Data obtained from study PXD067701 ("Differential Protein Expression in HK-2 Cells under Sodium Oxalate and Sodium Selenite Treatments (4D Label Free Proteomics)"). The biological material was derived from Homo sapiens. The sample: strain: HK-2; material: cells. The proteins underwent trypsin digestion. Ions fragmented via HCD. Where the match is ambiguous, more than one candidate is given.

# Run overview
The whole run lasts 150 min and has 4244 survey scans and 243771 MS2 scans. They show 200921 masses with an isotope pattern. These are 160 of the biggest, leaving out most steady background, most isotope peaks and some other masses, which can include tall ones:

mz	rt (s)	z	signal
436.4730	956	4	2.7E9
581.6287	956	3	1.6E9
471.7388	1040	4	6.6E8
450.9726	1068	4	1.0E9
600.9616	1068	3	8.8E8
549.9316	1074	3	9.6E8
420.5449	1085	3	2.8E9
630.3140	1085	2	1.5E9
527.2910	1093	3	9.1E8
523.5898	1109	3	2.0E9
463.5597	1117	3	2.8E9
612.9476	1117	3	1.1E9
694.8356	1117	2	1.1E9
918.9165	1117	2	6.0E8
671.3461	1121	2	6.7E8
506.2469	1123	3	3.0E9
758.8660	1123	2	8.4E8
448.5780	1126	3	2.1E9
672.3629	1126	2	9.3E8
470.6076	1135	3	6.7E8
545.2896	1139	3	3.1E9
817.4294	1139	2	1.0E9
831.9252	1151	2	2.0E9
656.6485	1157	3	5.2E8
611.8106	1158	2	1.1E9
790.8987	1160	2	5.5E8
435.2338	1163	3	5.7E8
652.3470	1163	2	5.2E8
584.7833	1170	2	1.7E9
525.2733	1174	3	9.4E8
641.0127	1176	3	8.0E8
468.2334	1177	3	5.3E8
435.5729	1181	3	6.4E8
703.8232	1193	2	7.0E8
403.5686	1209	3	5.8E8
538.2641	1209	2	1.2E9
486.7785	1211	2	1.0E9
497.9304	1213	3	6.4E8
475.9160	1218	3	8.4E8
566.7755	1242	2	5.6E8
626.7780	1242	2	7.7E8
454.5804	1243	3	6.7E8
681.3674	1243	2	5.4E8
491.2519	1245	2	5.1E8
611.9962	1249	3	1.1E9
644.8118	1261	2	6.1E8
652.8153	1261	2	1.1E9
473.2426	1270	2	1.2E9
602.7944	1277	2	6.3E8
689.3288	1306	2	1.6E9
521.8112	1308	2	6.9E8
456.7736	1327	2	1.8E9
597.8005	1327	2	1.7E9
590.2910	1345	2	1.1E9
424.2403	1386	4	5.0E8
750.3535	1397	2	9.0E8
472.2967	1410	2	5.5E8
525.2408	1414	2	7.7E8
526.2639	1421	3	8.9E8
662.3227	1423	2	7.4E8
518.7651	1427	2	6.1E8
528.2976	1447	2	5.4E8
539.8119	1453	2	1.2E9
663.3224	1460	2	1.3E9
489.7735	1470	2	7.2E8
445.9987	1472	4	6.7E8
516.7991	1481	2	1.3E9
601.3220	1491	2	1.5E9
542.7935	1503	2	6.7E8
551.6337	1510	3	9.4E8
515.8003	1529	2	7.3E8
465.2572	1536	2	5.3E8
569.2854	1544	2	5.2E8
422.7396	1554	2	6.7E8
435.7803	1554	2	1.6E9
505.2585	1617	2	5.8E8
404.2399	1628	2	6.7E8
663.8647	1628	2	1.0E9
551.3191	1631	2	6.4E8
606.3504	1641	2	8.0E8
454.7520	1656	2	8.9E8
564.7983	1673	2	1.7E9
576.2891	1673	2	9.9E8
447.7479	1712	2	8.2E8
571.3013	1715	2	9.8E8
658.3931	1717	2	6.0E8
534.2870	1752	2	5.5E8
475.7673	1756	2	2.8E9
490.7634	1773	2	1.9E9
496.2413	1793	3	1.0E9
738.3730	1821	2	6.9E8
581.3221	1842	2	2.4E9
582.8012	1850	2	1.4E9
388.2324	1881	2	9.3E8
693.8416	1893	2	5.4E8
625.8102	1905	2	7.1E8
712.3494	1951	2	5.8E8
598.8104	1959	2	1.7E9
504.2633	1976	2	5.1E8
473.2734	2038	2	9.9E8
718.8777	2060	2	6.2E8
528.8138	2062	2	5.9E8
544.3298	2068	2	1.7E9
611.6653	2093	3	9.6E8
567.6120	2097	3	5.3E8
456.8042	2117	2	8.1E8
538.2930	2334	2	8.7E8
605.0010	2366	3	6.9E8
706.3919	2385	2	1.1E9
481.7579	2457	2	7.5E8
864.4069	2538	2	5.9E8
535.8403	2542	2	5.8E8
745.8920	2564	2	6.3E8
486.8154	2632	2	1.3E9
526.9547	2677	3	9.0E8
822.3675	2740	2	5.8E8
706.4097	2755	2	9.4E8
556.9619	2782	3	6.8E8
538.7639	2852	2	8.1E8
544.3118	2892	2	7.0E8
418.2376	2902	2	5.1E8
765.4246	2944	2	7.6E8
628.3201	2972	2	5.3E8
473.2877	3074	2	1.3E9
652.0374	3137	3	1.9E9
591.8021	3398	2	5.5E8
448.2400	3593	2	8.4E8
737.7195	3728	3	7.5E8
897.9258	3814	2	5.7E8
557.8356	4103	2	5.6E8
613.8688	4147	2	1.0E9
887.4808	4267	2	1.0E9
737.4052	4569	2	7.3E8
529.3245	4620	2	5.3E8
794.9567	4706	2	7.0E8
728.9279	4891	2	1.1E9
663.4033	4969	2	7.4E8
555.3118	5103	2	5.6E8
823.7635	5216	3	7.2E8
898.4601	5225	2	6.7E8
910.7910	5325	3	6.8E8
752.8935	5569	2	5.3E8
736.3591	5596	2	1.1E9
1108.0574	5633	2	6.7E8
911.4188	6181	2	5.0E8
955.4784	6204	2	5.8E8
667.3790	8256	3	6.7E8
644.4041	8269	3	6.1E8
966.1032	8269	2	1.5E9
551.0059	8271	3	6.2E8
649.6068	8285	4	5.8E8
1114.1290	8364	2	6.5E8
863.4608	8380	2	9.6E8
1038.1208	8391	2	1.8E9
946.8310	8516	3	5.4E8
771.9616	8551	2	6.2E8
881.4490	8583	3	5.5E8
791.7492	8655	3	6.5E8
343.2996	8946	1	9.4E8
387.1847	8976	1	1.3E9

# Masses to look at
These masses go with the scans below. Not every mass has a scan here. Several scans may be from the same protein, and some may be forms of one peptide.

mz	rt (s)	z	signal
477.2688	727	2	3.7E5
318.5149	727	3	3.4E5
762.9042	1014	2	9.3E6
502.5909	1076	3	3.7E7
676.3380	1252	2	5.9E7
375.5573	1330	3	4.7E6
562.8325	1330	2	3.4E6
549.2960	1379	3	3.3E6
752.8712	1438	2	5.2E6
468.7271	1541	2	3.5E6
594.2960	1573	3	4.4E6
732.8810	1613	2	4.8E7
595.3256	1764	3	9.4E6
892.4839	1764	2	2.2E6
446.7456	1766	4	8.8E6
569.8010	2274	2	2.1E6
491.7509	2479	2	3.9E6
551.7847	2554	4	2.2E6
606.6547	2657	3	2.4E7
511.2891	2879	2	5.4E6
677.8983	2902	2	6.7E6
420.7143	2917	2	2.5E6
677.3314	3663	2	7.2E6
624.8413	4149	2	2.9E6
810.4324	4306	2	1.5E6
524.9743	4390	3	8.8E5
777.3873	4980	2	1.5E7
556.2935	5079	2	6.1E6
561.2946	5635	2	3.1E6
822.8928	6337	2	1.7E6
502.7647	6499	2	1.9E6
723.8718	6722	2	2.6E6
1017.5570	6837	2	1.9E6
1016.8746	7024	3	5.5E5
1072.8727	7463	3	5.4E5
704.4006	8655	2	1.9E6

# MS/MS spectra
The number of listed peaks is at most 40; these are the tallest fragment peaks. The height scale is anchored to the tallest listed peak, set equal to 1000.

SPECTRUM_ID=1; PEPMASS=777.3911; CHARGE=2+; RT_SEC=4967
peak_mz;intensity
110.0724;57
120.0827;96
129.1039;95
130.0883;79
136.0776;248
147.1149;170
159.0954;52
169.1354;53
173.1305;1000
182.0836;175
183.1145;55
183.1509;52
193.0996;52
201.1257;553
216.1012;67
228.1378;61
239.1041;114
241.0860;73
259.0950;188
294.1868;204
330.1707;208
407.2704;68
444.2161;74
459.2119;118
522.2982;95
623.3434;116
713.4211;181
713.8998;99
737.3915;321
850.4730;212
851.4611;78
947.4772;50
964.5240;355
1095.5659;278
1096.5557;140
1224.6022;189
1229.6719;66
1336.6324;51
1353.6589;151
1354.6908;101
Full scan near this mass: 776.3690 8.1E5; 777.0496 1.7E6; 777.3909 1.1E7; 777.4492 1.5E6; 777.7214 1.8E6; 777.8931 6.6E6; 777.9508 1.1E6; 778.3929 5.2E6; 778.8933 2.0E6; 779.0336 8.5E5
Assignment: SLEEMNINTDIFK
Probability correct: 0.99
Protein: Isoform 4 of Inhibitor of nuclear factor kappa-B kinase-interacting protein (IKBIP, Q70UQ0-4)
Peak annotations: 120.0827: immonium F; 129.1039: y1-H2O; 130.0883: y1-NH3; 147.1149: y1; 173.1305: a2; 183.1145: b2-H2O; 201.1257: b2; 216.1012: int NT; 228.1378: int NI; 241.0860: int EE-H2O; 259.0950: int EE; 294.1868: y2; 330.1707: b3; 407.2704: y3; 444.2161: int INTD; 459.2119: b4; 522.2982: y4; 623.3434: y5; 737.3915: y6; 850.4730: y7; 964.5240: y8; 1095.5659: y9; 1224.6022: y10; 1336.6324: y11-NH3; 1353.6589: y11

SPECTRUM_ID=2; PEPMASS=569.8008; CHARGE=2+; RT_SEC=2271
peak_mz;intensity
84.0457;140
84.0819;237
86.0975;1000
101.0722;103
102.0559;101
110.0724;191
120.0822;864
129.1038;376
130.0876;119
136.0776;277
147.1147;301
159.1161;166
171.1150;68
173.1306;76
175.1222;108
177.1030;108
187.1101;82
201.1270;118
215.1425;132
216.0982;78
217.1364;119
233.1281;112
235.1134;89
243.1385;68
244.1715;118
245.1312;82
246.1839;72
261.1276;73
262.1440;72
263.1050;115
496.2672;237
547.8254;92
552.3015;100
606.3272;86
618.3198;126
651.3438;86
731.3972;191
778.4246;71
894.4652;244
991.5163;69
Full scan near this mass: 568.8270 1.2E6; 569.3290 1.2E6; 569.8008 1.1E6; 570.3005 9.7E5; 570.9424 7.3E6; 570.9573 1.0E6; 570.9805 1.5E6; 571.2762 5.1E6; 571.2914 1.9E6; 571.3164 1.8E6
Assignment: FPYIEENVK
Probability correct: 0.99
Protein: Enolase-phosphatase E1 (ENOPH1, Q9UHY7)
Peak annotations: 84.0457: immonium E-H2O; 84.0819: immonium K-NH3; 86.0975: immonium L/I; 102.0559: immonium E; 120.0822: immonium F; 129.1038: y1-H2O; 130.0876: y1-NH3; 136.0776: immonium Y; 147.1147: y1; 215.1425: int IE-CO; 217.1364: a2; 243.1385: int IE; 245.1312: b2; 246.1839: y2; 261.1276: int PY; 496.2672: y8++; 618.3198: y5; 731.3972: y6; 894.4652: y7; 991.5163: y8

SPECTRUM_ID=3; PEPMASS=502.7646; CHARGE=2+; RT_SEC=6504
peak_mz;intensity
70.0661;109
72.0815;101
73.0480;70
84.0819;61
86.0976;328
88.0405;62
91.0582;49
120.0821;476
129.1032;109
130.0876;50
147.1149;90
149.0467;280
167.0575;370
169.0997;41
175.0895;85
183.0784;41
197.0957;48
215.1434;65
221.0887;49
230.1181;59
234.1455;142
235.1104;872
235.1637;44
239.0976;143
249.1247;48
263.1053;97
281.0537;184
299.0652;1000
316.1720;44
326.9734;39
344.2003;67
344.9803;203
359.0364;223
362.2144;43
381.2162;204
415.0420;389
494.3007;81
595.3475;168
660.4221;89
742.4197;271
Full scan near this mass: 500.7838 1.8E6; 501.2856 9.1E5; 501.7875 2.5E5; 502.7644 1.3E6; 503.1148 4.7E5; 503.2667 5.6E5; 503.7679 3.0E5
Assignment: DFFTIFSK
Probability correct: 0.99
Protein: Signal recognition particle receptor subunit alpha (SRPRA, P08240)
Peak annotations: 84.0819: immonium K-NH3; 86.0976: immonium L/I; 88.0405: a1; 120.0821: immonium F; 129.1032: y1-H2O; 130.0876: y1-NH3; 147.1149: y1; 234.1455: y2; 235.1104: a2; 249.1247: int FT; 263.1053: b2; 381.2162: y3; 494.3007: y4; 595.3475: y5; 742.4197: y6

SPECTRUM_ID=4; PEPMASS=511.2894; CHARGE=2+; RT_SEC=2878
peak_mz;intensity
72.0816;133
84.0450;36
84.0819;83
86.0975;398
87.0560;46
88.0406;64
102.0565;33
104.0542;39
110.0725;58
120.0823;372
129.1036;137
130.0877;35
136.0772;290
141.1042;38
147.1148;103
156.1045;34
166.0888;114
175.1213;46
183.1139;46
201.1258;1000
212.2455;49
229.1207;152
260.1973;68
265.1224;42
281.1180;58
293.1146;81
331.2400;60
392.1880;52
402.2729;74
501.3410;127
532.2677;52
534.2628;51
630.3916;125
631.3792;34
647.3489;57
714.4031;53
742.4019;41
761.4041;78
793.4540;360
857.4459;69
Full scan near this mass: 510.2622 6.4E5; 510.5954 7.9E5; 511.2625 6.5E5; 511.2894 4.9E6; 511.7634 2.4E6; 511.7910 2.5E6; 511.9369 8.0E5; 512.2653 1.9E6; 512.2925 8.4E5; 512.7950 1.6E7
Assignment: DIYEVAALK
Probability correct: 0.99
Protein: Two pore channel protein 1 (TPCN1, Q9ULQ1)
Peak annotations: 72.0816: immonium V; 84.0450: immonium E-H2O; 84.0819: immonium K-NH3; 86.0975: immonium L/I; 88.0406: a1; 102.0565: immonium E; 129.1036: y1-H2O; 130.0877: y1-NH3; 136.0772: immonium Y; 147.1148: y1; 201.1258: a2; 229.1207: b2; 260.1973: y2; 265.1224: int YE-CO; 293.1146: int YE; 331.2400: y3; 392.1880: b3; 402.2729: y4; 501.3410: y5; 630.3916: y6; 793.4540: y7; 857.4459: b8-H2O

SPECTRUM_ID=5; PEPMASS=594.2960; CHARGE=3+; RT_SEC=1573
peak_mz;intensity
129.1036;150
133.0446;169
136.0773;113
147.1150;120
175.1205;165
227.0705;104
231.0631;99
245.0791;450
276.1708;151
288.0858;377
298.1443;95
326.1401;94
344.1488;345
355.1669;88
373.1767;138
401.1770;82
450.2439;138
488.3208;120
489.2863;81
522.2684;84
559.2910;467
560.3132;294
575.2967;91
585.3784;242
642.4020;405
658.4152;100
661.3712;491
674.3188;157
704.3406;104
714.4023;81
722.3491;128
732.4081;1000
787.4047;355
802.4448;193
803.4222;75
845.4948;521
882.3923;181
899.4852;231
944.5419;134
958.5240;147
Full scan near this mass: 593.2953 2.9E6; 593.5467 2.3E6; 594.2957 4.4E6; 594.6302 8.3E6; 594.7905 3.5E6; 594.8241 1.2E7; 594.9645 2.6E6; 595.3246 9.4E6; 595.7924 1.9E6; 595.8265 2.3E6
Assignment: EALHAAEC(+57.02)PC(+57.02)GPSLIR
Probability correct: 0.90
Protein: Holocytochrome c-type synthase (HCCS, P53701)
Peak annotations: 133.0446: immonium C(cam); 175.1205: y1; 450.2439: y8++; 488.3208: y4; 522.2684: b5; 575.2967: b6-H2O; 585.3784: y5; 642.4020: y6; 704.3406: b7-H2O; 722.3491: b7; 802.4448: y7; 882.3923: b8; 899.4852: y8

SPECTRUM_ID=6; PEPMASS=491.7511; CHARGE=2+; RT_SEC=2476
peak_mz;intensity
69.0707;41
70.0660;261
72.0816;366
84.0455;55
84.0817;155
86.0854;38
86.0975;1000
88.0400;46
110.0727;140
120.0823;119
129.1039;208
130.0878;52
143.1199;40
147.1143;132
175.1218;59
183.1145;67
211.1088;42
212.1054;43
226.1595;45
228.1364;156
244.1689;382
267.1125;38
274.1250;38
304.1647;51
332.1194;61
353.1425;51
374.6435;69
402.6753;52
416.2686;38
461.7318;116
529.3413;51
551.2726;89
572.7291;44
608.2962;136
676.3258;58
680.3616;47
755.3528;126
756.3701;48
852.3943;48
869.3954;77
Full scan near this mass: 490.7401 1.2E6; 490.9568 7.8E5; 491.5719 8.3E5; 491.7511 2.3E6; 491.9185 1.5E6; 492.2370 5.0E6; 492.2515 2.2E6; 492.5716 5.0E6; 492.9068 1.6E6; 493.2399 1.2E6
Assignment: INFGPC(+57.02)FK
Probability correct: 0.99
Protein: Set1/Ash2 histone methyltransferase complex subunit ASH2 (ASH2L, Q9UBL3)
Peak annotations: 70.0660: immonium P; 84.0817: immonium K-NH3; 86.0975: immonium L/I; 120.0823: immonium F; 129.1039: y1-H2O; 130.0878: y1-NH3; 147.1143: y1; 211.1088: b2-NH3; 228.1364: b2; 551.2726: y4; 608.2962: y5; 755.3528: y6; 852.3943: y7-NH3; 869.3954: y7

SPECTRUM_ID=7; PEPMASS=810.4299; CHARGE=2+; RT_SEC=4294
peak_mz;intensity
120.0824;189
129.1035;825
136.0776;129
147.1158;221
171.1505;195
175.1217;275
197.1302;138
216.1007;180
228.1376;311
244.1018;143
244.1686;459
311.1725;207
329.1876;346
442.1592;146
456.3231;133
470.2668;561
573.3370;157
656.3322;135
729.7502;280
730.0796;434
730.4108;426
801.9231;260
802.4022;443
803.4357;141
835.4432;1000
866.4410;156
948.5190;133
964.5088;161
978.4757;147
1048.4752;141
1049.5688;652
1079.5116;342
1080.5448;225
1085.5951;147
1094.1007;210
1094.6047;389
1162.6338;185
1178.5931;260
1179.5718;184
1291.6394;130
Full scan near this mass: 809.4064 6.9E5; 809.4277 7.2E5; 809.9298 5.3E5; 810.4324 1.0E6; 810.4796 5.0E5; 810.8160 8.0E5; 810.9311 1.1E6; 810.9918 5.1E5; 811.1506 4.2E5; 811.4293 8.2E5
Assignment: INTLVTYDMVPEPK
Probability correct: 0.99
Protein: Cytochrome c oxidase subunit 5A, mitochondrial (COX5A, P20674)
Peak annotations: 129.1035: y1-H2O; 136.0776: immonium Y; 147.1158: y1; 228.1376: b2; 244.1686: y2; 311.1725: b3-H2O; 329.1876: b3; 470.2668: y4; 801.9231: parent-NH3++; 978.4757: y8; 1079.5116: y9; 1178.5931: y10

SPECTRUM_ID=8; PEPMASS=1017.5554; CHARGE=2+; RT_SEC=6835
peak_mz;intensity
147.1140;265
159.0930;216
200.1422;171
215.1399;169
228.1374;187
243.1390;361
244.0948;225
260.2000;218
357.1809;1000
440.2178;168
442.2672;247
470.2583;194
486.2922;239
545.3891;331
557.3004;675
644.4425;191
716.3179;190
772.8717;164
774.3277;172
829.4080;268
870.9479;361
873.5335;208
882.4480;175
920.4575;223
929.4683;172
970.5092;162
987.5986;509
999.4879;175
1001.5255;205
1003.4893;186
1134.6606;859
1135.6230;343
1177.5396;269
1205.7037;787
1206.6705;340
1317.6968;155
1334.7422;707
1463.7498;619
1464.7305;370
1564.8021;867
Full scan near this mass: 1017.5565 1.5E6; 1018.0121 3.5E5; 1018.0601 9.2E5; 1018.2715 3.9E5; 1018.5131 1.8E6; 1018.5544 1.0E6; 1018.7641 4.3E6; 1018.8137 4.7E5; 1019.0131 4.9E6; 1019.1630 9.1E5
Assignment: IENLTEEAFNTQVTALIK
Probability correct: 0.99
Protein: Nardilysin (NRDC, O43847)
Peak annotations: 147.1140: y1; 200.1422: int NL-CO; 215.1399: a2; 228.1374: int NL; 243.1390: b2; 244.0948: int EN; 260.2000: y2; 357.1809: b3; 442.2672: a4; 470.2583: b4; 644.4425: y6; 829.4080: b7; 873.5335: y8; 987.5986: y9; 1134.6606: y10; 1205.7037: y11; 1317.6968: y12-NH3; 1334.7422: y12; 1463.7498: y13; 1564.8021: y14

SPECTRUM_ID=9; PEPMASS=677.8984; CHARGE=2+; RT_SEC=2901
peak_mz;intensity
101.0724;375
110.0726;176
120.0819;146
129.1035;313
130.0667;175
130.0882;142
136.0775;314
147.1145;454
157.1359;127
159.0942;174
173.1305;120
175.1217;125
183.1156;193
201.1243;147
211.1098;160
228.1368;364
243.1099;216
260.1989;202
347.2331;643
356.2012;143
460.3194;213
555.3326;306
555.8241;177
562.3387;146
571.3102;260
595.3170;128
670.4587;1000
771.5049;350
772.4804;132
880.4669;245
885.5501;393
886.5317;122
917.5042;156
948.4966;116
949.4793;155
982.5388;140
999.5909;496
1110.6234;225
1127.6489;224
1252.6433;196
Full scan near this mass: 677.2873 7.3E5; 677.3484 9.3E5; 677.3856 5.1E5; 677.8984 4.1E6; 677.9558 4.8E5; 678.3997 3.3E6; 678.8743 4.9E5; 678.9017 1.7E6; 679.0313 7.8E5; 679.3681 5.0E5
Assignment: LNQNNTPLLSLK
Probability correct: 0.99
Protein: Two pore channel protein 1 (TPCN1, Q9ULQ1)
Peak annotations: 101.0724: immonium Q; 129.1035: y1-H2O; 130.0882: y1-NH3; 147.1145: y1; 173.1305: int LS-CO; 183.1156: int LS-H2O; 201.1243: int LS; 211.1098: b2-NH3; 228.1368: b2; 243.1099: int NQ; 260.1989: y2; 347.2331: y3; 356.2012: b3; 460.3194: y4; 555.3326: y10-H2O++; 555.8241: y10-NH3++; 670.4587: y6; 771.5049: y7; 885.5501: y8; 999.5909: y9; 1110.6234: y10-NH3; 1127.6489: y10

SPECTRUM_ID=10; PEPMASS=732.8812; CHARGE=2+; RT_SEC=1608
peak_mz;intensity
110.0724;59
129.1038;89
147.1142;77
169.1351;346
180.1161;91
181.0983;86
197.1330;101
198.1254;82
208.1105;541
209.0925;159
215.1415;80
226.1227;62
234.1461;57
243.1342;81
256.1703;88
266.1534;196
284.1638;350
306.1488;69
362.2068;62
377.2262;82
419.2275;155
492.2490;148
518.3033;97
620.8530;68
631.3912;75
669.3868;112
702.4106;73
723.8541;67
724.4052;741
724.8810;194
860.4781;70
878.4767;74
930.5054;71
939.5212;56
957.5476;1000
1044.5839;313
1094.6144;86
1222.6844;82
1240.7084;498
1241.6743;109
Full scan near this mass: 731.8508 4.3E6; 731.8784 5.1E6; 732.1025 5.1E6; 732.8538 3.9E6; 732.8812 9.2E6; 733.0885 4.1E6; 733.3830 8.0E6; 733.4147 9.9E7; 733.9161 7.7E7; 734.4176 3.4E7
Assignment: LETNEFQQLQSK
Probability correct: 0.90
Protein: Isoform 4 of Inhibitor of nuclear factor kappa-B kinase-interacting protein (IKBIP, Q70UQ0-4) (or a close relative)
Peak annotations: 129.1038: y1-H2O; 147.1142: y1; 215.1415: a2; 234.1461: y2; 243.1342: b2; 362.2068: y3; 723.8541: parent-H2O++; 860.4781: y7-H2O; 878.4767: y7

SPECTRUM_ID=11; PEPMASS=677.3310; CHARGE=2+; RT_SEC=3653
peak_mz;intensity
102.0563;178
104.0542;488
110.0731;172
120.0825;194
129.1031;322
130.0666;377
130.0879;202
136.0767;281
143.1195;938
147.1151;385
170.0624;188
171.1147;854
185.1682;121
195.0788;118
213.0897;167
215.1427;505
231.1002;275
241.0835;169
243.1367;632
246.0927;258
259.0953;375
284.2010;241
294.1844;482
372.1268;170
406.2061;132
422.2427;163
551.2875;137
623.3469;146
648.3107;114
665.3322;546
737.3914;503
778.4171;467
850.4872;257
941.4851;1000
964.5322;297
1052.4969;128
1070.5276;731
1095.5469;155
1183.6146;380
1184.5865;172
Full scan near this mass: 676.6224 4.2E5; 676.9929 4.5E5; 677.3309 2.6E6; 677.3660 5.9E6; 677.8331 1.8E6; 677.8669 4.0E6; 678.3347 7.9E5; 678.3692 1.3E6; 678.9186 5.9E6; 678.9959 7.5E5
Relative to scan 1, this peptide measures about 200.12 Da lighter. Shared peaks include that scan's y1, y2, y5 and y6. Moved by the same mass: that scan's b4 to 259.0953 (b2 here).
Assignment: EEMNINTDIFK
Probability correct: 0.99
Protein: Isoform 4 of Inhibitor of nuclear factor kappa-B kinase-interacting protein (IKBIP, Q70UQ0-4)
Peak annotations: 102.0563: a1; 104.0542: immonium M; 120.0825: immonium F; 129.1031: y1-H2O; 130.0879: y1-NH3; 147.1151: y1; 231.1002: a2; 241.0835: b2-H2O; 259.0953: b2; 294.1844: y2; 372.1268: b3-H2O; 623.3469: y5; 737.3914: y6

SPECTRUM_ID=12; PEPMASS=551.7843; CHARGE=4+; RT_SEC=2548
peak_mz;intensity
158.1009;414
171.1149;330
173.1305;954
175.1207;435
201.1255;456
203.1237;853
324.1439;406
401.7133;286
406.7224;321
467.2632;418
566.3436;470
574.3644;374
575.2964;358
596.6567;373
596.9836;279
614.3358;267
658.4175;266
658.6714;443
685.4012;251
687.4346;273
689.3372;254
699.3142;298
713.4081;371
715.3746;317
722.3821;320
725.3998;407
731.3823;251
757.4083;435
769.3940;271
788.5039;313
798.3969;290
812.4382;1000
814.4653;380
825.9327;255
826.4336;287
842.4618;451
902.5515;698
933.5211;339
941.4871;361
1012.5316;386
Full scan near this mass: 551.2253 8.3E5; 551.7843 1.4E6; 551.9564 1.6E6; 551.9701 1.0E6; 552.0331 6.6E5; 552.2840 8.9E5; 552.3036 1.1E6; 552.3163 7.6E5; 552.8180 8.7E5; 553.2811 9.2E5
Assignment: MVADHLQFLHAEC(+57.02)HNIIR
Probability correct: 0.60
Protein: Cullin-2 (CUL2, Q13617), if the peptide is right
Peak annotations: 175.1207: y1; 203.1237: a2; 658.6714: y16+++; 769.3940: y12++; 825.9327: y13++; 826.4336: y13++ M+1

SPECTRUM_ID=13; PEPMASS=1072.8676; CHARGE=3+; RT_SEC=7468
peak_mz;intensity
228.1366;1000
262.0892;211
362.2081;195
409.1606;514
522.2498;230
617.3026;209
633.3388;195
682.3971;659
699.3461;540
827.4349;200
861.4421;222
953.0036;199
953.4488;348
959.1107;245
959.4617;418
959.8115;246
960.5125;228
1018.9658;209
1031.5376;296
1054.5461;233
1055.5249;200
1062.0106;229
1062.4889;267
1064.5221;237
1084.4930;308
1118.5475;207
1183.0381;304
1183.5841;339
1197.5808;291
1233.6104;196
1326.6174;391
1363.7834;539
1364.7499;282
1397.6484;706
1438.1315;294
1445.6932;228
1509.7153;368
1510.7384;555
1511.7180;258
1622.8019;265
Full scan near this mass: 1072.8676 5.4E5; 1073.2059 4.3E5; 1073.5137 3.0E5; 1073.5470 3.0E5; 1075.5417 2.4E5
Assignment: LNIPADQVELSMGMSADFQ(+0.98)HAVEVGSTNVR
Probability correct: 0.65
Also possible: LNIPADQVELSMGMSADFQHAVEVGSTNVR picked at isotope +1 [0.10]
The 1 Da shift has two readings: isotope or deamidation.
Protein: Pyridoxal phosphate homeostasis protein (PLPBP, O94903), if the peptide is right
Peak annotations under the best match: 228.1366: b2; 633.3388: y6; 861.4421: y8; 953.4488: y18++; 960.5125: y9; 1018.9658: y19++; 1031.5376: y10; 1062.4889: y20++; 1084.4930: b20-H2O++

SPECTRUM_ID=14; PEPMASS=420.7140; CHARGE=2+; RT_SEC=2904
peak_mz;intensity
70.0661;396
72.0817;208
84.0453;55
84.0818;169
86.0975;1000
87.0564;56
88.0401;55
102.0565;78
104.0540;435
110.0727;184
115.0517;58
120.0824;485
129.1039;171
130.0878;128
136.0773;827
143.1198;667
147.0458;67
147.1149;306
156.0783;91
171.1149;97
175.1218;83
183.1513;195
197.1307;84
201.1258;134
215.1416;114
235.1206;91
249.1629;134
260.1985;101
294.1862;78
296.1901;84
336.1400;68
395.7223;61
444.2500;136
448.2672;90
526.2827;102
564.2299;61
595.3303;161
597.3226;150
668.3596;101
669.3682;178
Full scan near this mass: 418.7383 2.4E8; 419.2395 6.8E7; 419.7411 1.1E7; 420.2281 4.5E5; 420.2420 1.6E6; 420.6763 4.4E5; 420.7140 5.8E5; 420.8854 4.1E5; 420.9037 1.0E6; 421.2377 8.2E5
Assignment: GGMFGMLK
Probability correct: 0.85
Protein: Signal recognition particle receptor subunit alpha (SRPRA, P08240)
Peak annotations: 84.0818: immonium K-NH3; 86.0975: immonium L/I; 87.0564: a2; 104.0540: immonium M; 115.0517: b2; 120.0824: immonium F; 129.1039: y1-H2O; 130.0878: y1-NH3; 147.1149: y1; 260.1985: y2; 336.1400: int GMF; 448.2672: y4; 595.3303: y5

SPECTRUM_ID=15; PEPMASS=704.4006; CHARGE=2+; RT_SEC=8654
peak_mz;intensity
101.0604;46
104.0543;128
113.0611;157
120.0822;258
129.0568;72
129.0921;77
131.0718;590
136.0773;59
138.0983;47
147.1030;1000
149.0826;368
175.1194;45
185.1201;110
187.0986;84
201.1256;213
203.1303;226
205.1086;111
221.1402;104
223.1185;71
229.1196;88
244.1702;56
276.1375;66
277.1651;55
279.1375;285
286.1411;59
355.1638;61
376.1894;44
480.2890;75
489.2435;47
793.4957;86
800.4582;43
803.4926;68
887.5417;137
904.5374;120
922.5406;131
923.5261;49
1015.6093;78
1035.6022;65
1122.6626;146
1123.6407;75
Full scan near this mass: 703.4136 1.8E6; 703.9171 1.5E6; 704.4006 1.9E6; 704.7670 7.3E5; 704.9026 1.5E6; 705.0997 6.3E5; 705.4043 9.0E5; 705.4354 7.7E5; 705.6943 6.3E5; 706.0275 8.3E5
Assignment: DGLSLESLLSFVK
Probability correct: 0.90
Protein: Nardilysin (NRDC, O43847)
Peak annotations: 120.0822: immonium F; 286.1411: b3; 355.1638: b4-H2O; 480.2890: y4; 793.4957: y7; 904.5374: y8-H2O; 922.5406: y8; 1122.6626: y10

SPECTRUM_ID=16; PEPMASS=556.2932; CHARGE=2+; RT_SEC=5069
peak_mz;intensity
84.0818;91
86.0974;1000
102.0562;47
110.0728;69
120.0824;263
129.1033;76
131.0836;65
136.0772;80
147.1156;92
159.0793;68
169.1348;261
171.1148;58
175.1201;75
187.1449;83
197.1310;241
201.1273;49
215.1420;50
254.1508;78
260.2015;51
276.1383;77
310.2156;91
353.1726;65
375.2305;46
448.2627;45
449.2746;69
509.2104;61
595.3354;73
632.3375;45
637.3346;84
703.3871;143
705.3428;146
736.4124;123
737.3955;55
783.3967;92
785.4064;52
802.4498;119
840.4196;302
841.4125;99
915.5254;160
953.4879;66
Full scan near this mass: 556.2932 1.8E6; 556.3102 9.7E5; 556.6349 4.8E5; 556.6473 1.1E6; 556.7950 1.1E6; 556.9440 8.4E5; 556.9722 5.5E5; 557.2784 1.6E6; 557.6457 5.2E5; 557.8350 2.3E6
Against scan 14, this peptide measures about 271.16 Da heavier. Recurring here: scan 14's y1, y2, y4 and y5.
Assignment: GTLGGMFGMLK
Probability correct: 0.99
Protein: Signal recognition particle receptor subunit alpha (SRPRA, P08240)
Peak annotations: 84.0818: immonium K-NH3; 86.0974: immonium L/I; 120.0824: immonium F; 129.1033: y1-H2O; 131.0836: a2; 147.1156: y1; 159.0793: b2; 171.1148: int LG; 187.1449: int TL-CO; 197.1310: int TL-H2O; 215.1420: int TL; 254.1508: b3-H2O; 260.2015: y2; 448.2627: y4; 595.3354: y5; 783.3967: y7; 840.4196: y8; 953.4879: y9

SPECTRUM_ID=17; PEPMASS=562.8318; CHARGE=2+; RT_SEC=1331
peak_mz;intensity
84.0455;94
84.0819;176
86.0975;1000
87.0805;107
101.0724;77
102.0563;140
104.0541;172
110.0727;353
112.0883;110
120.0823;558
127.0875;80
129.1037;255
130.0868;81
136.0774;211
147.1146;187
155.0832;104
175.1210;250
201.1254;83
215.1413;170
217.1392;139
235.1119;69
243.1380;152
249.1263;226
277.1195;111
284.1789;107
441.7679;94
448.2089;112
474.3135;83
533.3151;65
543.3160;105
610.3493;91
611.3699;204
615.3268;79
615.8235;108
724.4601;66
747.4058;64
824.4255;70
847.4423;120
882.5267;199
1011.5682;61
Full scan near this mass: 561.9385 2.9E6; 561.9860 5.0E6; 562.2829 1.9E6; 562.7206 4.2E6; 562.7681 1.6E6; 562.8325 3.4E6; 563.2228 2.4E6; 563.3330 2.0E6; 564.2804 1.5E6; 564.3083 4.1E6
Assignment: IESAIHSVLR
Probability correct: 0.99
Protein: Isoform 4 of Inhibitor of nuclear factor kappa-B kinase-interacting protein (IKBIP, Q70UQ0-4)
Peak annotations: 84.0455: immonium E-H2O; 86.0975: immonium L/I; 102.0563: immonium E; 110.0727: immonium H; 112.0883: immonium R-NH3; 175.1210: y1; 215.1413: a2; 243.1380: b2; 441.7679: y8++; 474.3135: y4; 611.3699: y5; 724.4601: y6; 882.5267: y8; 1011.5682: y9

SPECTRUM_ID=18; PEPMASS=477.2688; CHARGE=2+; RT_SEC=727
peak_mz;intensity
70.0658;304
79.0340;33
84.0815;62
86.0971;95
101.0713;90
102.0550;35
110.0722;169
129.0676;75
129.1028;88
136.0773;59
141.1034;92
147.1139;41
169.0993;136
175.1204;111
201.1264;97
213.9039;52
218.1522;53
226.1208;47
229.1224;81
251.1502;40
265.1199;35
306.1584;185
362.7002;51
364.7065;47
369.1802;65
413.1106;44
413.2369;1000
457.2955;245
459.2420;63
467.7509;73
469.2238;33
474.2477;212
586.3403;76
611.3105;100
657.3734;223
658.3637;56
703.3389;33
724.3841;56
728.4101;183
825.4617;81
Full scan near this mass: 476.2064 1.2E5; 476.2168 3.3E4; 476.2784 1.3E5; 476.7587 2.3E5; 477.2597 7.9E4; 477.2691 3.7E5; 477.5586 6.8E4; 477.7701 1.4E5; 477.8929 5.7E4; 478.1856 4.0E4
Assignment: GAPAAEPGKR
Probability correct: 0.99
Protein: Isoform 4 of Inhibitor of nuclear factor kappa-B kinase-interacting protein (IKBIP, Q70UQ0-4) (or a close relative)
Peak annotations: 70.0658: immonium P; 84.0815: immonium K-NH3; 101.0713: a2; 102.0550: immonium E; 129.0676: b2; 141.1034: int AP-CO; 169.0993: int AP; 175.1204: y1; 226.1208: b3; 364.7065: y7++; 369.1802: int PAAE; 413.2369: y8++; 457.2955: y4; 586.3403: y5; 657.3734: y6; 728.4101: y7; 825.4617: y8

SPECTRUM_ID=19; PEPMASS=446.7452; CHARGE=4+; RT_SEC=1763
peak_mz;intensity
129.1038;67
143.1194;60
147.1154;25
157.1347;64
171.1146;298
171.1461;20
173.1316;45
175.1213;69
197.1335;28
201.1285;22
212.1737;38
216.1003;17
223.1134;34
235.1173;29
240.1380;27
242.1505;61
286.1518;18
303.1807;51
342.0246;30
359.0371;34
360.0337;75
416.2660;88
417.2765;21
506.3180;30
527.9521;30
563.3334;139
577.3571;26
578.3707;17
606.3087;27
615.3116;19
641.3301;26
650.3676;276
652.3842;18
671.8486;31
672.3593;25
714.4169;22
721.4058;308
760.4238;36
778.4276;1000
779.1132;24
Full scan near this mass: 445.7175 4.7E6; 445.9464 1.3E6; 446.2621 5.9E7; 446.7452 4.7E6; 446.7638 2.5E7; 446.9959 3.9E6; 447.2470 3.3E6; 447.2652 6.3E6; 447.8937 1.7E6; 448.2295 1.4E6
Assignment: AIEKLEEEQHALFAR
Probability correct: 0.90
Protein: Isoform 4 of Inhibitor of nuclear factor kappa-B kinase-interacting protein (IKBIP, Q70UQ0-4)
Peak annotations: 157.1347: a2; 175.1213: y1; 506.3180: y4; 577.3571: y5; 606.3087: y10-H2O++; 615.3116: y10++; 671.8486: y11++; 714.4169: y6

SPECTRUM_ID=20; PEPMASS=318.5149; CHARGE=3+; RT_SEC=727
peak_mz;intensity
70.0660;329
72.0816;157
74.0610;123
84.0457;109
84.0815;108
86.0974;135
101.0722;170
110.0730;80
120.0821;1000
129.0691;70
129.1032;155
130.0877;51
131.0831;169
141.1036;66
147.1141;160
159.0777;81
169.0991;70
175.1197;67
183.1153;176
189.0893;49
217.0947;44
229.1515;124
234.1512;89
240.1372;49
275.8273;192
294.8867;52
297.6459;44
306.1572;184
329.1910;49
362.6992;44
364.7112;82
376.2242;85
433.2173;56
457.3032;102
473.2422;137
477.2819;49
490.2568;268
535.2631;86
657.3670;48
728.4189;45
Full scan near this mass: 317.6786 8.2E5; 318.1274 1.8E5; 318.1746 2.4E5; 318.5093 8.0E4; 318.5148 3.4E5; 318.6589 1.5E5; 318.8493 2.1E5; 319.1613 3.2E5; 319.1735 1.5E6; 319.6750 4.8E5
The same neutral mass as scan 18, at another charge and at about the same time. Recurring here: scan 18's b2, y1, y6, y7 and y7++.
Assignment: GAPAAEPGKR
Probability correct: 0.90
Protein: Isoform 4 of Inhibitor of nuclear factor kappa-B kinase-interacting protein (IKBIP, Q70UQ0-4) (or a close relative)
Peak annotations: 70.0660: immonium P; 84.0457: immonium E-H2O; 84.0815: immonium K-NH3; 101.0722: a2; 129.0691: b2; 175.1197: y1; 229.1515: y4++; 275.8273: y8+++; 329.1910: y6++; 364.7112: y7++; 657.3670: y6; 728.4189: y7

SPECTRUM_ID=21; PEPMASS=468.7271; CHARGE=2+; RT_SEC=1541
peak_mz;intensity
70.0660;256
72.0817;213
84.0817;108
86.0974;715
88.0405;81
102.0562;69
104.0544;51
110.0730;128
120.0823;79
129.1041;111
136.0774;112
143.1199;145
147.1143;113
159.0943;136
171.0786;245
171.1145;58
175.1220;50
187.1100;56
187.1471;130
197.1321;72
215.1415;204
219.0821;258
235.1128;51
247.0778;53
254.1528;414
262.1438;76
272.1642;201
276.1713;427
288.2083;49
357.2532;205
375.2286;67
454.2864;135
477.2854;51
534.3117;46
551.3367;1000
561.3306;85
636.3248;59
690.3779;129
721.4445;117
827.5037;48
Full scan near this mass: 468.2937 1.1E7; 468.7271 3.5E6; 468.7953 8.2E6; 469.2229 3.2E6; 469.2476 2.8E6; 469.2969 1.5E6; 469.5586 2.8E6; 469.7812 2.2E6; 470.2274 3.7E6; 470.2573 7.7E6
Assignment: DMESVLDK
Probability correct: 0.85
Protein: Signal recognition particle receptor subunit alpha (SRPRA, P08240)
Peak annotations: 72.0817: immonium V; 84.0817: immonium K-NH3; 86.0974: immonium L/I; 88.0405: a1; 102.0562: immonium E; 104.0544: immonium M; 129.1041: y1-H2O; 147.1143: y1; 219.0821: a2; 247.0778: b2; 262.1438: y2; 272.1642: y5-H2O++; 375.2286: y3; 561.3306: y5; 690.3779: y6

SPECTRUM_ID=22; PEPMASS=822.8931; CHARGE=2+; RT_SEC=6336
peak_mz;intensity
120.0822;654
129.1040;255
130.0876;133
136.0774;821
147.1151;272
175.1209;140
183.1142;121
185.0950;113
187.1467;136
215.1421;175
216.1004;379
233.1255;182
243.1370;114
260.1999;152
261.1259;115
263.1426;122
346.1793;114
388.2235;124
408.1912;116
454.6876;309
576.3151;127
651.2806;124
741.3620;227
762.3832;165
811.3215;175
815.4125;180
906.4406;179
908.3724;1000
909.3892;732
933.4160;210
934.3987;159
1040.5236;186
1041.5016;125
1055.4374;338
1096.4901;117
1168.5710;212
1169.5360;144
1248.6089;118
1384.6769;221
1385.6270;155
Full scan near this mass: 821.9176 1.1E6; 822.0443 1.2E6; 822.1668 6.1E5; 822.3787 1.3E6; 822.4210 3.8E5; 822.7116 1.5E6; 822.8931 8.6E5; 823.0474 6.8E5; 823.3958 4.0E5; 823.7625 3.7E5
Assignment: YPSEQMFWNAMLK
Probability correct: 0.99
Protein: Holocytochrome c-type synthase (HCCS, P53701)
Peak annotations: 120.0822: immonium F; 129.1040: y1-H2O; 130.0876: y1-NH3; 136.0774: immonium Y; 147.1151: y1; 233.1255: a2; 260.1999: y2; 261.1259: b2; 576.3151: y5; 741.3620: y12++; 762.3832: y6; 1040.5236: y8; 1168.5710: y9; 1384.6769: y11

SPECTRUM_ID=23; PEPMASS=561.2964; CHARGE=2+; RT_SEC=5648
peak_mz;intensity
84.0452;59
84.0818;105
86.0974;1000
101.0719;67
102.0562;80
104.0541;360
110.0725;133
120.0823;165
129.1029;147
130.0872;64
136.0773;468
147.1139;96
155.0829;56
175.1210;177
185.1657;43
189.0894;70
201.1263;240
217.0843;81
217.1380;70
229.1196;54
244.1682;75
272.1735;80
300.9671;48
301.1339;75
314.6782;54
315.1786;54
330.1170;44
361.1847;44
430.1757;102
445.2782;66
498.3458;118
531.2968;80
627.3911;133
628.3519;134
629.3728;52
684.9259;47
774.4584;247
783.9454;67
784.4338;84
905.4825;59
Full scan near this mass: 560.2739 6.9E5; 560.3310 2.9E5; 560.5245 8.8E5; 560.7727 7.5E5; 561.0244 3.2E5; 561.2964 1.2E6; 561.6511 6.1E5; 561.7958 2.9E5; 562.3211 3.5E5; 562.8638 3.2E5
Assignment: DTMFELLPR
Probability correct: 0.99
Protein: Two pore channel protein 1 (TPCN1, Q9ULQ1)
Peak annotations: 84.0452: immonium E-H2O; 86.0974: immonium L/I; 102.0562: immonium E; 104.0541: immonium M; 120.0823: immonium F; 175.1210: y1; 189.0894: a2; 217.0843: b2; 272.1735: y2; 330.1170: b3-H2O; 498.3458: y4; 627.3911: y5; 774.4584: y6

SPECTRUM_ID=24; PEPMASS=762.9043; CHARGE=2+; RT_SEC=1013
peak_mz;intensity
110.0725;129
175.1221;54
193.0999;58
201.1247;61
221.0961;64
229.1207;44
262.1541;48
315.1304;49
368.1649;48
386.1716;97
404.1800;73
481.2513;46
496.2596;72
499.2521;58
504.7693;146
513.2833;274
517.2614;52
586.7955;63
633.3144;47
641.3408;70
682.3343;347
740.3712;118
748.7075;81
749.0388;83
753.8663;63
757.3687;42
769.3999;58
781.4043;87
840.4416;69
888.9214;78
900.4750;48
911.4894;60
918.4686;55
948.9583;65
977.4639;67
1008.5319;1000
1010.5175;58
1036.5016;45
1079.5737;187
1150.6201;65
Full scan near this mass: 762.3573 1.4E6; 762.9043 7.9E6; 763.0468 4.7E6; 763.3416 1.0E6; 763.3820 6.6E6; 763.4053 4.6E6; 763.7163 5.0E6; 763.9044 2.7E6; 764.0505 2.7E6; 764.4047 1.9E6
Assignment: LSSSAAPAAQQPPGSR
Probability correct: 0.99
Protein: Two pore channel protein 1 (TPCN1, Q9ULQ1)
Peak annotations: 175.1221: y1; 201.1247: b2; 262.1541: y2; 496.2596: y5-NH3; 499.2521: b6-H2O; 504.7693: y10++; 513.2833: y5; 517.2614: b6; 641.3408: y6; 769.3999: y7; 840.4416: y8; 911.4894: y9; 1008.5319: y10; 1079.5737: y11; 1150.6201: y12

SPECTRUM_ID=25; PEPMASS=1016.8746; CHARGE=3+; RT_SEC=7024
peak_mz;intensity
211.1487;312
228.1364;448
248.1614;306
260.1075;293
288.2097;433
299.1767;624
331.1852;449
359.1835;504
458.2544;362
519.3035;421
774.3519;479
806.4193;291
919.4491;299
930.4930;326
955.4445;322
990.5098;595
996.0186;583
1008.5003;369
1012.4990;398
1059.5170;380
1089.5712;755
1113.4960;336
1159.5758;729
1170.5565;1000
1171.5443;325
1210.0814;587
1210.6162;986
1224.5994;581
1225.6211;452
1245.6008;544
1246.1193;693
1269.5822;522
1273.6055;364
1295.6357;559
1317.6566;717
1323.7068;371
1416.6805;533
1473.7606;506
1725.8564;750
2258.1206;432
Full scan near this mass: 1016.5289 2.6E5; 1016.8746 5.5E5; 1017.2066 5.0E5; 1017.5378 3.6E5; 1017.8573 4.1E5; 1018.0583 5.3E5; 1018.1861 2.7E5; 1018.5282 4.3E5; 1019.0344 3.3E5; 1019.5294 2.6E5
Assignment: VGAAISMTYITSKPIVFVGTGQTYC(+57.02)DLR
Probability correct: 0.90
Protein: Signal recognition particle receptor subunit alpha (SRPRA, P08240)
Peak annotations: 228.1364: b3; 288.2097: y2; 299.1767: b4; 955.4445: y7; 1012.4990: y18-H2O++; 1113.4960: y9; 1159.5758: y20++; 1269.5822: y11; 1323.7068: b13; 1416.6805: y12; 1725.8564: y15

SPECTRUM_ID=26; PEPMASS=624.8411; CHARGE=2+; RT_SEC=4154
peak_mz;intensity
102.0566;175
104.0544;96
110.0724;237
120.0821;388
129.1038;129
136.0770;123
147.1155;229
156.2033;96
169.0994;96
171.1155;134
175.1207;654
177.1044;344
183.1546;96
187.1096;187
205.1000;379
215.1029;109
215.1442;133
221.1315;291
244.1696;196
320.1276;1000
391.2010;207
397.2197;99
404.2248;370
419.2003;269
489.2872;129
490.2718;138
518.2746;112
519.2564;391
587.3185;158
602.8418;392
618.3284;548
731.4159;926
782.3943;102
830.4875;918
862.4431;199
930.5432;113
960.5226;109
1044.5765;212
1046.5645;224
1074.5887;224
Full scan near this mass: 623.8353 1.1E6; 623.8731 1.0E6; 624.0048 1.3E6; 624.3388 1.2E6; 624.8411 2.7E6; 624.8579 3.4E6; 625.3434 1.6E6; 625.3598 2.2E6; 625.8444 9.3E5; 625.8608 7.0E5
Assignment: GFDVVLVDTAGR
Probability correct: 0.99
Protein: Signal recognition particle receptor subunit alpha (SRPRA, P08240)
Peak annotations: 120.0821: immonium F; 175.1207: y1; 177.1044: a2; 205.1000: b2; 320.1276: b3; 391.2010: a4; 404.2248: y4; 419.2003: b4; 490.2718: a5; 518.2746: b5; 519.2564: y5; 587.3185: y11-H2O++; 618.3284: y6; 731.4159: y7; 830.4875: y8; 1044.5765: y10

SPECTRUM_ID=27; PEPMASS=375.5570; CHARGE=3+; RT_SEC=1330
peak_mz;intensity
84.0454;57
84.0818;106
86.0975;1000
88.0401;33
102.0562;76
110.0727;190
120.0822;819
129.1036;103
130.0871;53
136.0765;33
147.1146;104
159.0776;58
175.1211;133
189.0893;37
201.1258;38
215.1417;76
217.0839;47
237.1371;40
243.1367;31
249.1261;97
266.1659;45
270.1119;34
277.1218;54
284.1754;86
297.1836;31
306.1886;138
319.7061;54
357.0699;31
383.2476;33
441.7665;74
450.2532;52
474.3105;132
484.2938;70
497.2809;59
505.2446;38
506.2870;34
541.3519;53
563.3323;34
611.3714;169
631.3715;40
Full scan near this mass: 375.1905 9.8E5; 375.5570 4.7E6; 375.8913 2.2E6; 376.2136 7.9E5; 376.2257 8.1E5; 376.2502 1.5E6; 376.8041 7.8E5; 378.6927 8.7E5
The same neutral mass as scan 17, in a different charge state and at about the same time. Recurring here: scan 17's b2, y1, y4, y5 and y8++.
Assignment: IESAIHSVLR
Probability correct: 0.98
Protein: Isoform 4 of Inhibitor of nuclear factor kappa-B kinase-interacting protein (IKBIP, Q70UQ0-4)
Peak annotations: 84.0454: immonium E-H2O; 86.0975: immonium L/I; 102.0562: immonium E; 110.0727: immonium H; 159.0776: int SA; 175.1211: y1; 189.0893: int ES-CO; 215.1417: a2; 217.0839: int ES; 243.1367: b2; 297.1836: y5-H2O++; 306.1886: y5++; 441.7665: y8++; 474.3105: y4; 497.2809: y9-H2O++; 506.2870: y9++; 611.3714: y5

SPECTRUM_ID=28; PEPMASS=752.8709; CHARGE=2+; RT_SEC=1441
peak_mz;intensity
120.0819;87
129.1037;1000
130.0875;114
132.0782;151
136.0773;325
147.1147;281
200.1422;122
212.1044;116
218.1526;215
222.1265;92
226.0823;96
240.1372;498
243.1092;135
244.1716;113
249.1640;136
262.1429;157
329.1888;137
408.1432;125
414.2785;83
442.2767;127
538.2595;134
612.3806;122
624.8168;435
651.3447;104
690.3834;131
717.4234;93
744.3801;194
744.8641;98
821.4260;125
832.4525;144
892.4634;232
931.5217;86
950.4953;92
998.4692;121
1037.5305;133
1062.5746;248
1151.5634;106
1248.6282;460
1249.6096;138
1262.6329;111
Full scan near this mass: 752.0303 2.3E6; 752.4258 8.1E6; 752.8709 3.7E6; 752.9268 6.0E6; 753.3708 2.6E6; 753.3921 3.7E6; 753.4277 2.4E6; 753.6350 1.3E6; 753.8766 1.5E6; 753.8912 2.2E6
Assignment: NQDSEVDGGITLEK
Probability correct: 0.90
Protein: Two pore channel protein 1 (TPCN1, Q9ULQ1)
Peak annotations: 129.1037: y1-H2O; 130.0875: y1-NH3; 147.1147: y1; 226.0823: b2-NH3; 243.1092: b2; 717.4234: y7; 832.4525: y8; 931.5217: y9; 1262.6329: y12
Looks chimeric with: KAEIGIAMGSGTAVAK, charge 2, m/z 752.43; its peaks: 200.1422: b2; 218.1526: y2; 329.1888: b3; 612.3806: b6; 690.3834: y8; 821.4260: y9; 892.4634: y10; 1062.5746: y12

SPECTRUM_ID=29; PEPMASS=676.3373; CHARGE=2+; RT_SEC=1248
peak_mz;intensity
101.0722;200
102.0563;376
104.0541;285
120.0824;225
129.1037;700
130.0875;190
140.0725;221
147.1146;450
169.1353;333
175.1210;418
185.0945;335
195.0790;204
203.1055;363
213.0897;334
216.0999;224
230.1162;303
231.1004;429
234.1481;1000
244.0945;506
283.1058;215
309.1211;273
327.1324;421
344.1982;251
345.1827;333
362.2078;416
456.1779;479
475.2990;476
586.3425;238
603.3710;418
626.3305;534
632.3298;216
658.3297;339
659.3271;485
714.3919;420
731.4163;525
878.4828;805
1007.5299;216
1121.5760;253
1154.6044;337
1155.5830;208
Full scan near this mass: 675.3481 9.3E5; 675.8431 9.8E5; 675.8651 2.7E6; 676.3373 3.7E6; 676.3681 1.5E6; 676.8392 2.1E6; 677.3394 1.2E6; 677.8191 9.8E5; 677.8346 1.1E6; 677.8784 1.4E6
Compared with scan 10, this peptide measures about 113.09 Da lighter. Recurring here: that scan's y1, y2, y3 and y7.
Assignment: ETNEFQQLQSK
Probability correct: 0.99
Protein: Isoform 4 of Inhibitor of nuclear factor kappa-B kinase-interacting protein (IKBIP, Q70UQ0-4) (or a close relative)
Peak annotations: 101.0722: immonium Q; 102.0563: a1; 120.0824: immonium F; 129.1037: y1-H2O; 130.0875: y1-NH3; 147.1146: y1; 203.1055: a2; 213.0897: b2-H2O; 216.0999: int TN; 231.1004: b2; 234.1481: y2; 244.0945: int NE; 327.1324: b3-H2O; 344.1982: y3-H2O; 345.1827: y3-NH3; 362.2078: y3; 456.1779: b4-H2O; 475.2990: y4; 714.3919: y6-NH3; 731.4163: y6; 878.4828: y7; 1007.5299: y8; 1121.5760: y9

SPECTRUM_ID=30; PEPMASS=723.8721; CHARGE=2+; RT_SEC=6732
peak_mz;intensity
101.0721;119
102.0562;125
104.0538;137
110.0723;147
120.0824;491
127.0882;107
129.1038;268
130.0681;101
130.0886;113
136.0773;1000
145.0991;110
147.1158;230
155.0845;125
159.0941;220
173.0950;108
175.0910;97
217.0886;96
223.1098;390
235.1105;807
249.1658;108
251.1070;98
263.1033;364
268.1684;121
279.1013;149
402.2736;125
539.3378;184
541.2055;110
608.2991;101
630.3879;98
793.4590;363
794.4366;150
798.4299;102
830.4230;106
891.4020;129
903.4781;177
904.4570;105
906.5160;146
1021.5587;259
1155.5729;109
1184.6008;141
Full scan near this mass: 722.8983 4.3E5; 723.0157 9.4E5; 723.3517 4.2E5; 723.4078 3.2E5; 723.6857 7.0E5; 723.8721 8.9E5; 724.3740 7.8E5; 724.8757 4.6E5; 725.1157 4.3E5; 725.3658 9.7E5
Relative to scan 4, the neutral mass is about 425.17 Da heavier. Recurring here: that scan's y4, y6 and y7.
Assignment: DFYDIYEVAALK
Probability correct: 0.99
Protein: Two pore channel protein 1 (TPCN1, Q9ULQ1)
Peak annotations: 102.0562: immonium E; 120.0824: immonium F; 129.1038: y1-H2O; 130.0886: y1-NH3; 136.0773: immonium Y; 235.1105: a2; 263.1033: b2; 402.2736: y4; 630.3879: y6; 793.4590: y7; 906.5160: y8; 1021.5587: y9; 1184.6008: y10

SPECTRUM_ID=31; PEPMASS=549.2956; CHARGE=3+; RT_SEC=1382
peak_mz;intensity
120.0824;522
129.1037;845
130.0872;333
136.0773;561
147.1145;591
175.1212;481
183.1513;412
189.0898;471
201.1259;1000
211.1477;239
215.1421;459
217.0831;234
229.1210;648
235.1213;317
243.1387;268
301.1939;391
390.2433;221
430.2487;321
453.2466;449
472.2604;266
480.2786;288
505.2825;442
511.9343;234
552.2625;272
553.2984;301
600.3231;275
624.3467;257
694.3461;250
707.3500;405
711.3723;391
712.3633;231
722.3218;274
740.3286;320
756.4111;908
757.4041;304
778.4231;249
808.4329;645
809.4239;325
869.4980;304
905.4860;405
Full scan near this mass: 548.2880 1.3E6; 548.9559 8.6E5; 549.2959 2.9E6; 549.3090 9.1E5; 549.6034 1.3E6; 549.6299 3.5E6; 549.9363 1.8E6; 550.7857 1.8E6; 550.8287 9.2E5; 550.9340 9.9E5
Assignment: LPPHGYPLEHPFNK
Probability correct: 0.60
Protein: Set1/Ash2 histone methyltransferase complex subunit ASH2 (ASH2L, Q9UBL3), if the peptide is right
Peak annotations: 120.0824: immonium F; 129.1037: y1-H2O; 130.0872: y1-NH3; 136.0773: immonium Y; 147.1145: y1; 183.1513: a2; 211.1477: b2; 505.2825: y4

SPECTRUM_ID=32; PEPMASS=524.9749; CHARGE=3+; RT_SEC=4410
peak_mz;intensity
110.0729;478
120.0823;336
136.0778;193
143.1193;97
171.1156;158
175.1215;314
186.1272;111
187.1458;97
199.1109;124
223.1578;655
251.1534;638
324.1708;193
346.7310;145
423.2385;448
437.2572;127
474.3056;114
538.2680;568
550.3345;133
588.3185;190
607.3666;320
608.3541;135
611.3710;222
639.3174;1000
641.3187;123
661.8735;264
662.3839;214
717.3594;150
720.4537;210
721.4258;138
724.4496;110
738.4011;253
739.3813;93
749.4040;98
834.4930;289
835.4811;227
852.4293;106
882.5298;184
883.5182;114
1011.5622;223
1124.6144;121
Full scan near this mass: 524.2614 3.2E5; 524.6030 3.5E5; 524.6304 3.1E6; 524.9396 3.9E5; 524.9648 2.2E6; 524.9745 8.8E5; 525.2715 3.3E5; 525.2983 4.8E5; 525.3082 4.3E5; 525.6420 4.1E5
Compared with scan 27, the neutral mass is about 448.25 Da heavier. The peaks in common include scan 27's y1, y4 and y5.
Assignment: HLPTIESAIHSVLR
Probability correct: 0.99
Protein: Isoform 4 of Inhibitor of nuclear factor kappa-B kinase-interacting protein (IKBIP, Q70UQ0-4)
Peak annotations: 110.0729: immonium H; 175.1215: y1; 223.1578: a2; 251.1534: b2; 324.1708: int HSV; 437.2572: int IHSV; 474.3056: y4; 611.3710: y5; 661.8735: y12++; 724.4496: y6; 882.5298: y8; 1011.5622: y9

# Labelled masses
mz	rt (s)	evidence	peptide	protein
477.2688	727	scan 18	GAPAAEPGKR	IKBIP (or a close relative)
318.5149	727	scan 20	GAPAAEPGKR	IKBIP (or a close relative)
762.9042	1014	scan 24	LSSSAAPAAQQPPGSR	TPCN1
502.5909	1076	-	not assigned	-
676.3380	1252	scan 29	ETNEFQQLQSK	IKBIP (or a close relative)
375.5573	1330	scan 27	IESAIHSVLR	IKBIP
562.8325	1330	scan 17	IESAIHSVLR	IKBIP
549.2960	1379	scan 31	LPPHGYPLEHPFNK (uncertain)	ASH2L, if the peptide is right
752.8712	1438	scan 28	NQDSEVDGGITLEK	TPCN1
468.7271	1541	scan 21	DMESVLDK	SRPRA
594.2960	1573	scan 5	EALHAAEC(+57.02)PC(+57.02)GPSLIR	HCCS
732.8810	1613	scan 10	LETNEFQQLQSK	IKBIP (or a close relative)
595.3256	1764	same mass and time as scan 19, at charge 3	AIEKLEEEQHALFAR	IKBIP
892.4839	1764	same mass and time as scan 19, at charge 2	AIEKLEEEQHALFAR	IKBIP
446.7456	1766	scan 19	AIEKLEEEQHALFAR	IKBIP
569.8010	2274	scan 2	FPYIEENVK	ENOPH1
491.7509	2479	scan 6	INFGPC(+57.02)FK	ASH2L
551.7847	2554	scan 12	MVADHLQFLHAEC(+57.02)HNIIR (uncertain)	CUL2, if the peptide is right
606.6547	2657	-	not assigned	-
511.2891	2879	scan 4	DIYEVAALK	TPCN1
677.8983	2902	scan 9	LNQNNTPLLSLK	TPCN1
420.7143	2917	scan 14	GGMFGMLK	SRPRA
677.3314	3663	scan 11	EEMNINTDIFK	IKBIP
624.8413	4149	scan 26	GFDVVLVDTAGR	SRPRA
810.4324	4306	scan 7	INTLVTYDMVPEPK	COX5A
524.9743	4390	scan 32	HLPTIESAIHSVLR	IKBIP
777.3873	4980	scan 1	SLEEMNINTDIFK	IKBIP
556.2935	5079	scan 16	GTLGGMFGMLK	SRPRA
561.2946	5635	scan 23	DTMFELLPR	TPCN1
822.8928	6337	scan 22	YPSEQMFWNAMLK	HCCS
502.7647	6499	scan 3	DFFTIFSK	SRPRA
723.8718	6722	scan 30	DFYDIYEVAALK	TPCN1
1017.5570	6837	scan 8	IENLTEEAFNTQVTALIK	NRDC
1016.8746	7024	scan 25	VGAAISMTYITSKPIVFVGTGQTYC(+57.02)DLR	SRPRA
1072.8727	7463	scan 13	LNIPADQVELSMGMSADFQ(+0.98)HAVEVGSTNVR (uncertain)	PLPBP, if the peptide is right
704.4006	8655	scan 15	DGLSLESLLSFVK	NRDC

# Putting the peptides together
- Scans 1, 10, 11, 17, 18, 19, 20, 27, 29 and 32: 8 peptides of Isoform 4 of Inhibitor of nuclear factor kappa-B kinase-interacting protein (IKBIP, Q70UQ0-4). These scans cover residues 14-23, 81-92, 162-174, 237-251 and 272-285 of its 377 residues. 3 of the peptides could also come from a close relative.
- Scans 3, 14, 16, 21, 25 and 26: 6 peptides of Signal recognition particle receptor subunit alpha (SRPRA, P08240). These scans cover residues 3-10, 315-325, 337-344, 513-524 and 597-624 of its 638 residues.
- Scans 4, 9, 23, 24, 28 and 30: 6 peptides of Two pore channel protein 1 (TPCN1, Q9ULQ1). These scans cover residues 386-409, 558-566, 700-713 and 794-809 of its 816 residues.
- Scans 5 and 22: 2 peptides of Holocytochrome c-type synthase (HCCS, P53701). These scans cover residues 120-132 and 169-184 of its 268 residues.
- Scans 8 and 15: 2 peptides of Nardilysin (NRDC, O43847). These scans cover residues 837-849 and 1006-1023 of its 1151 residues.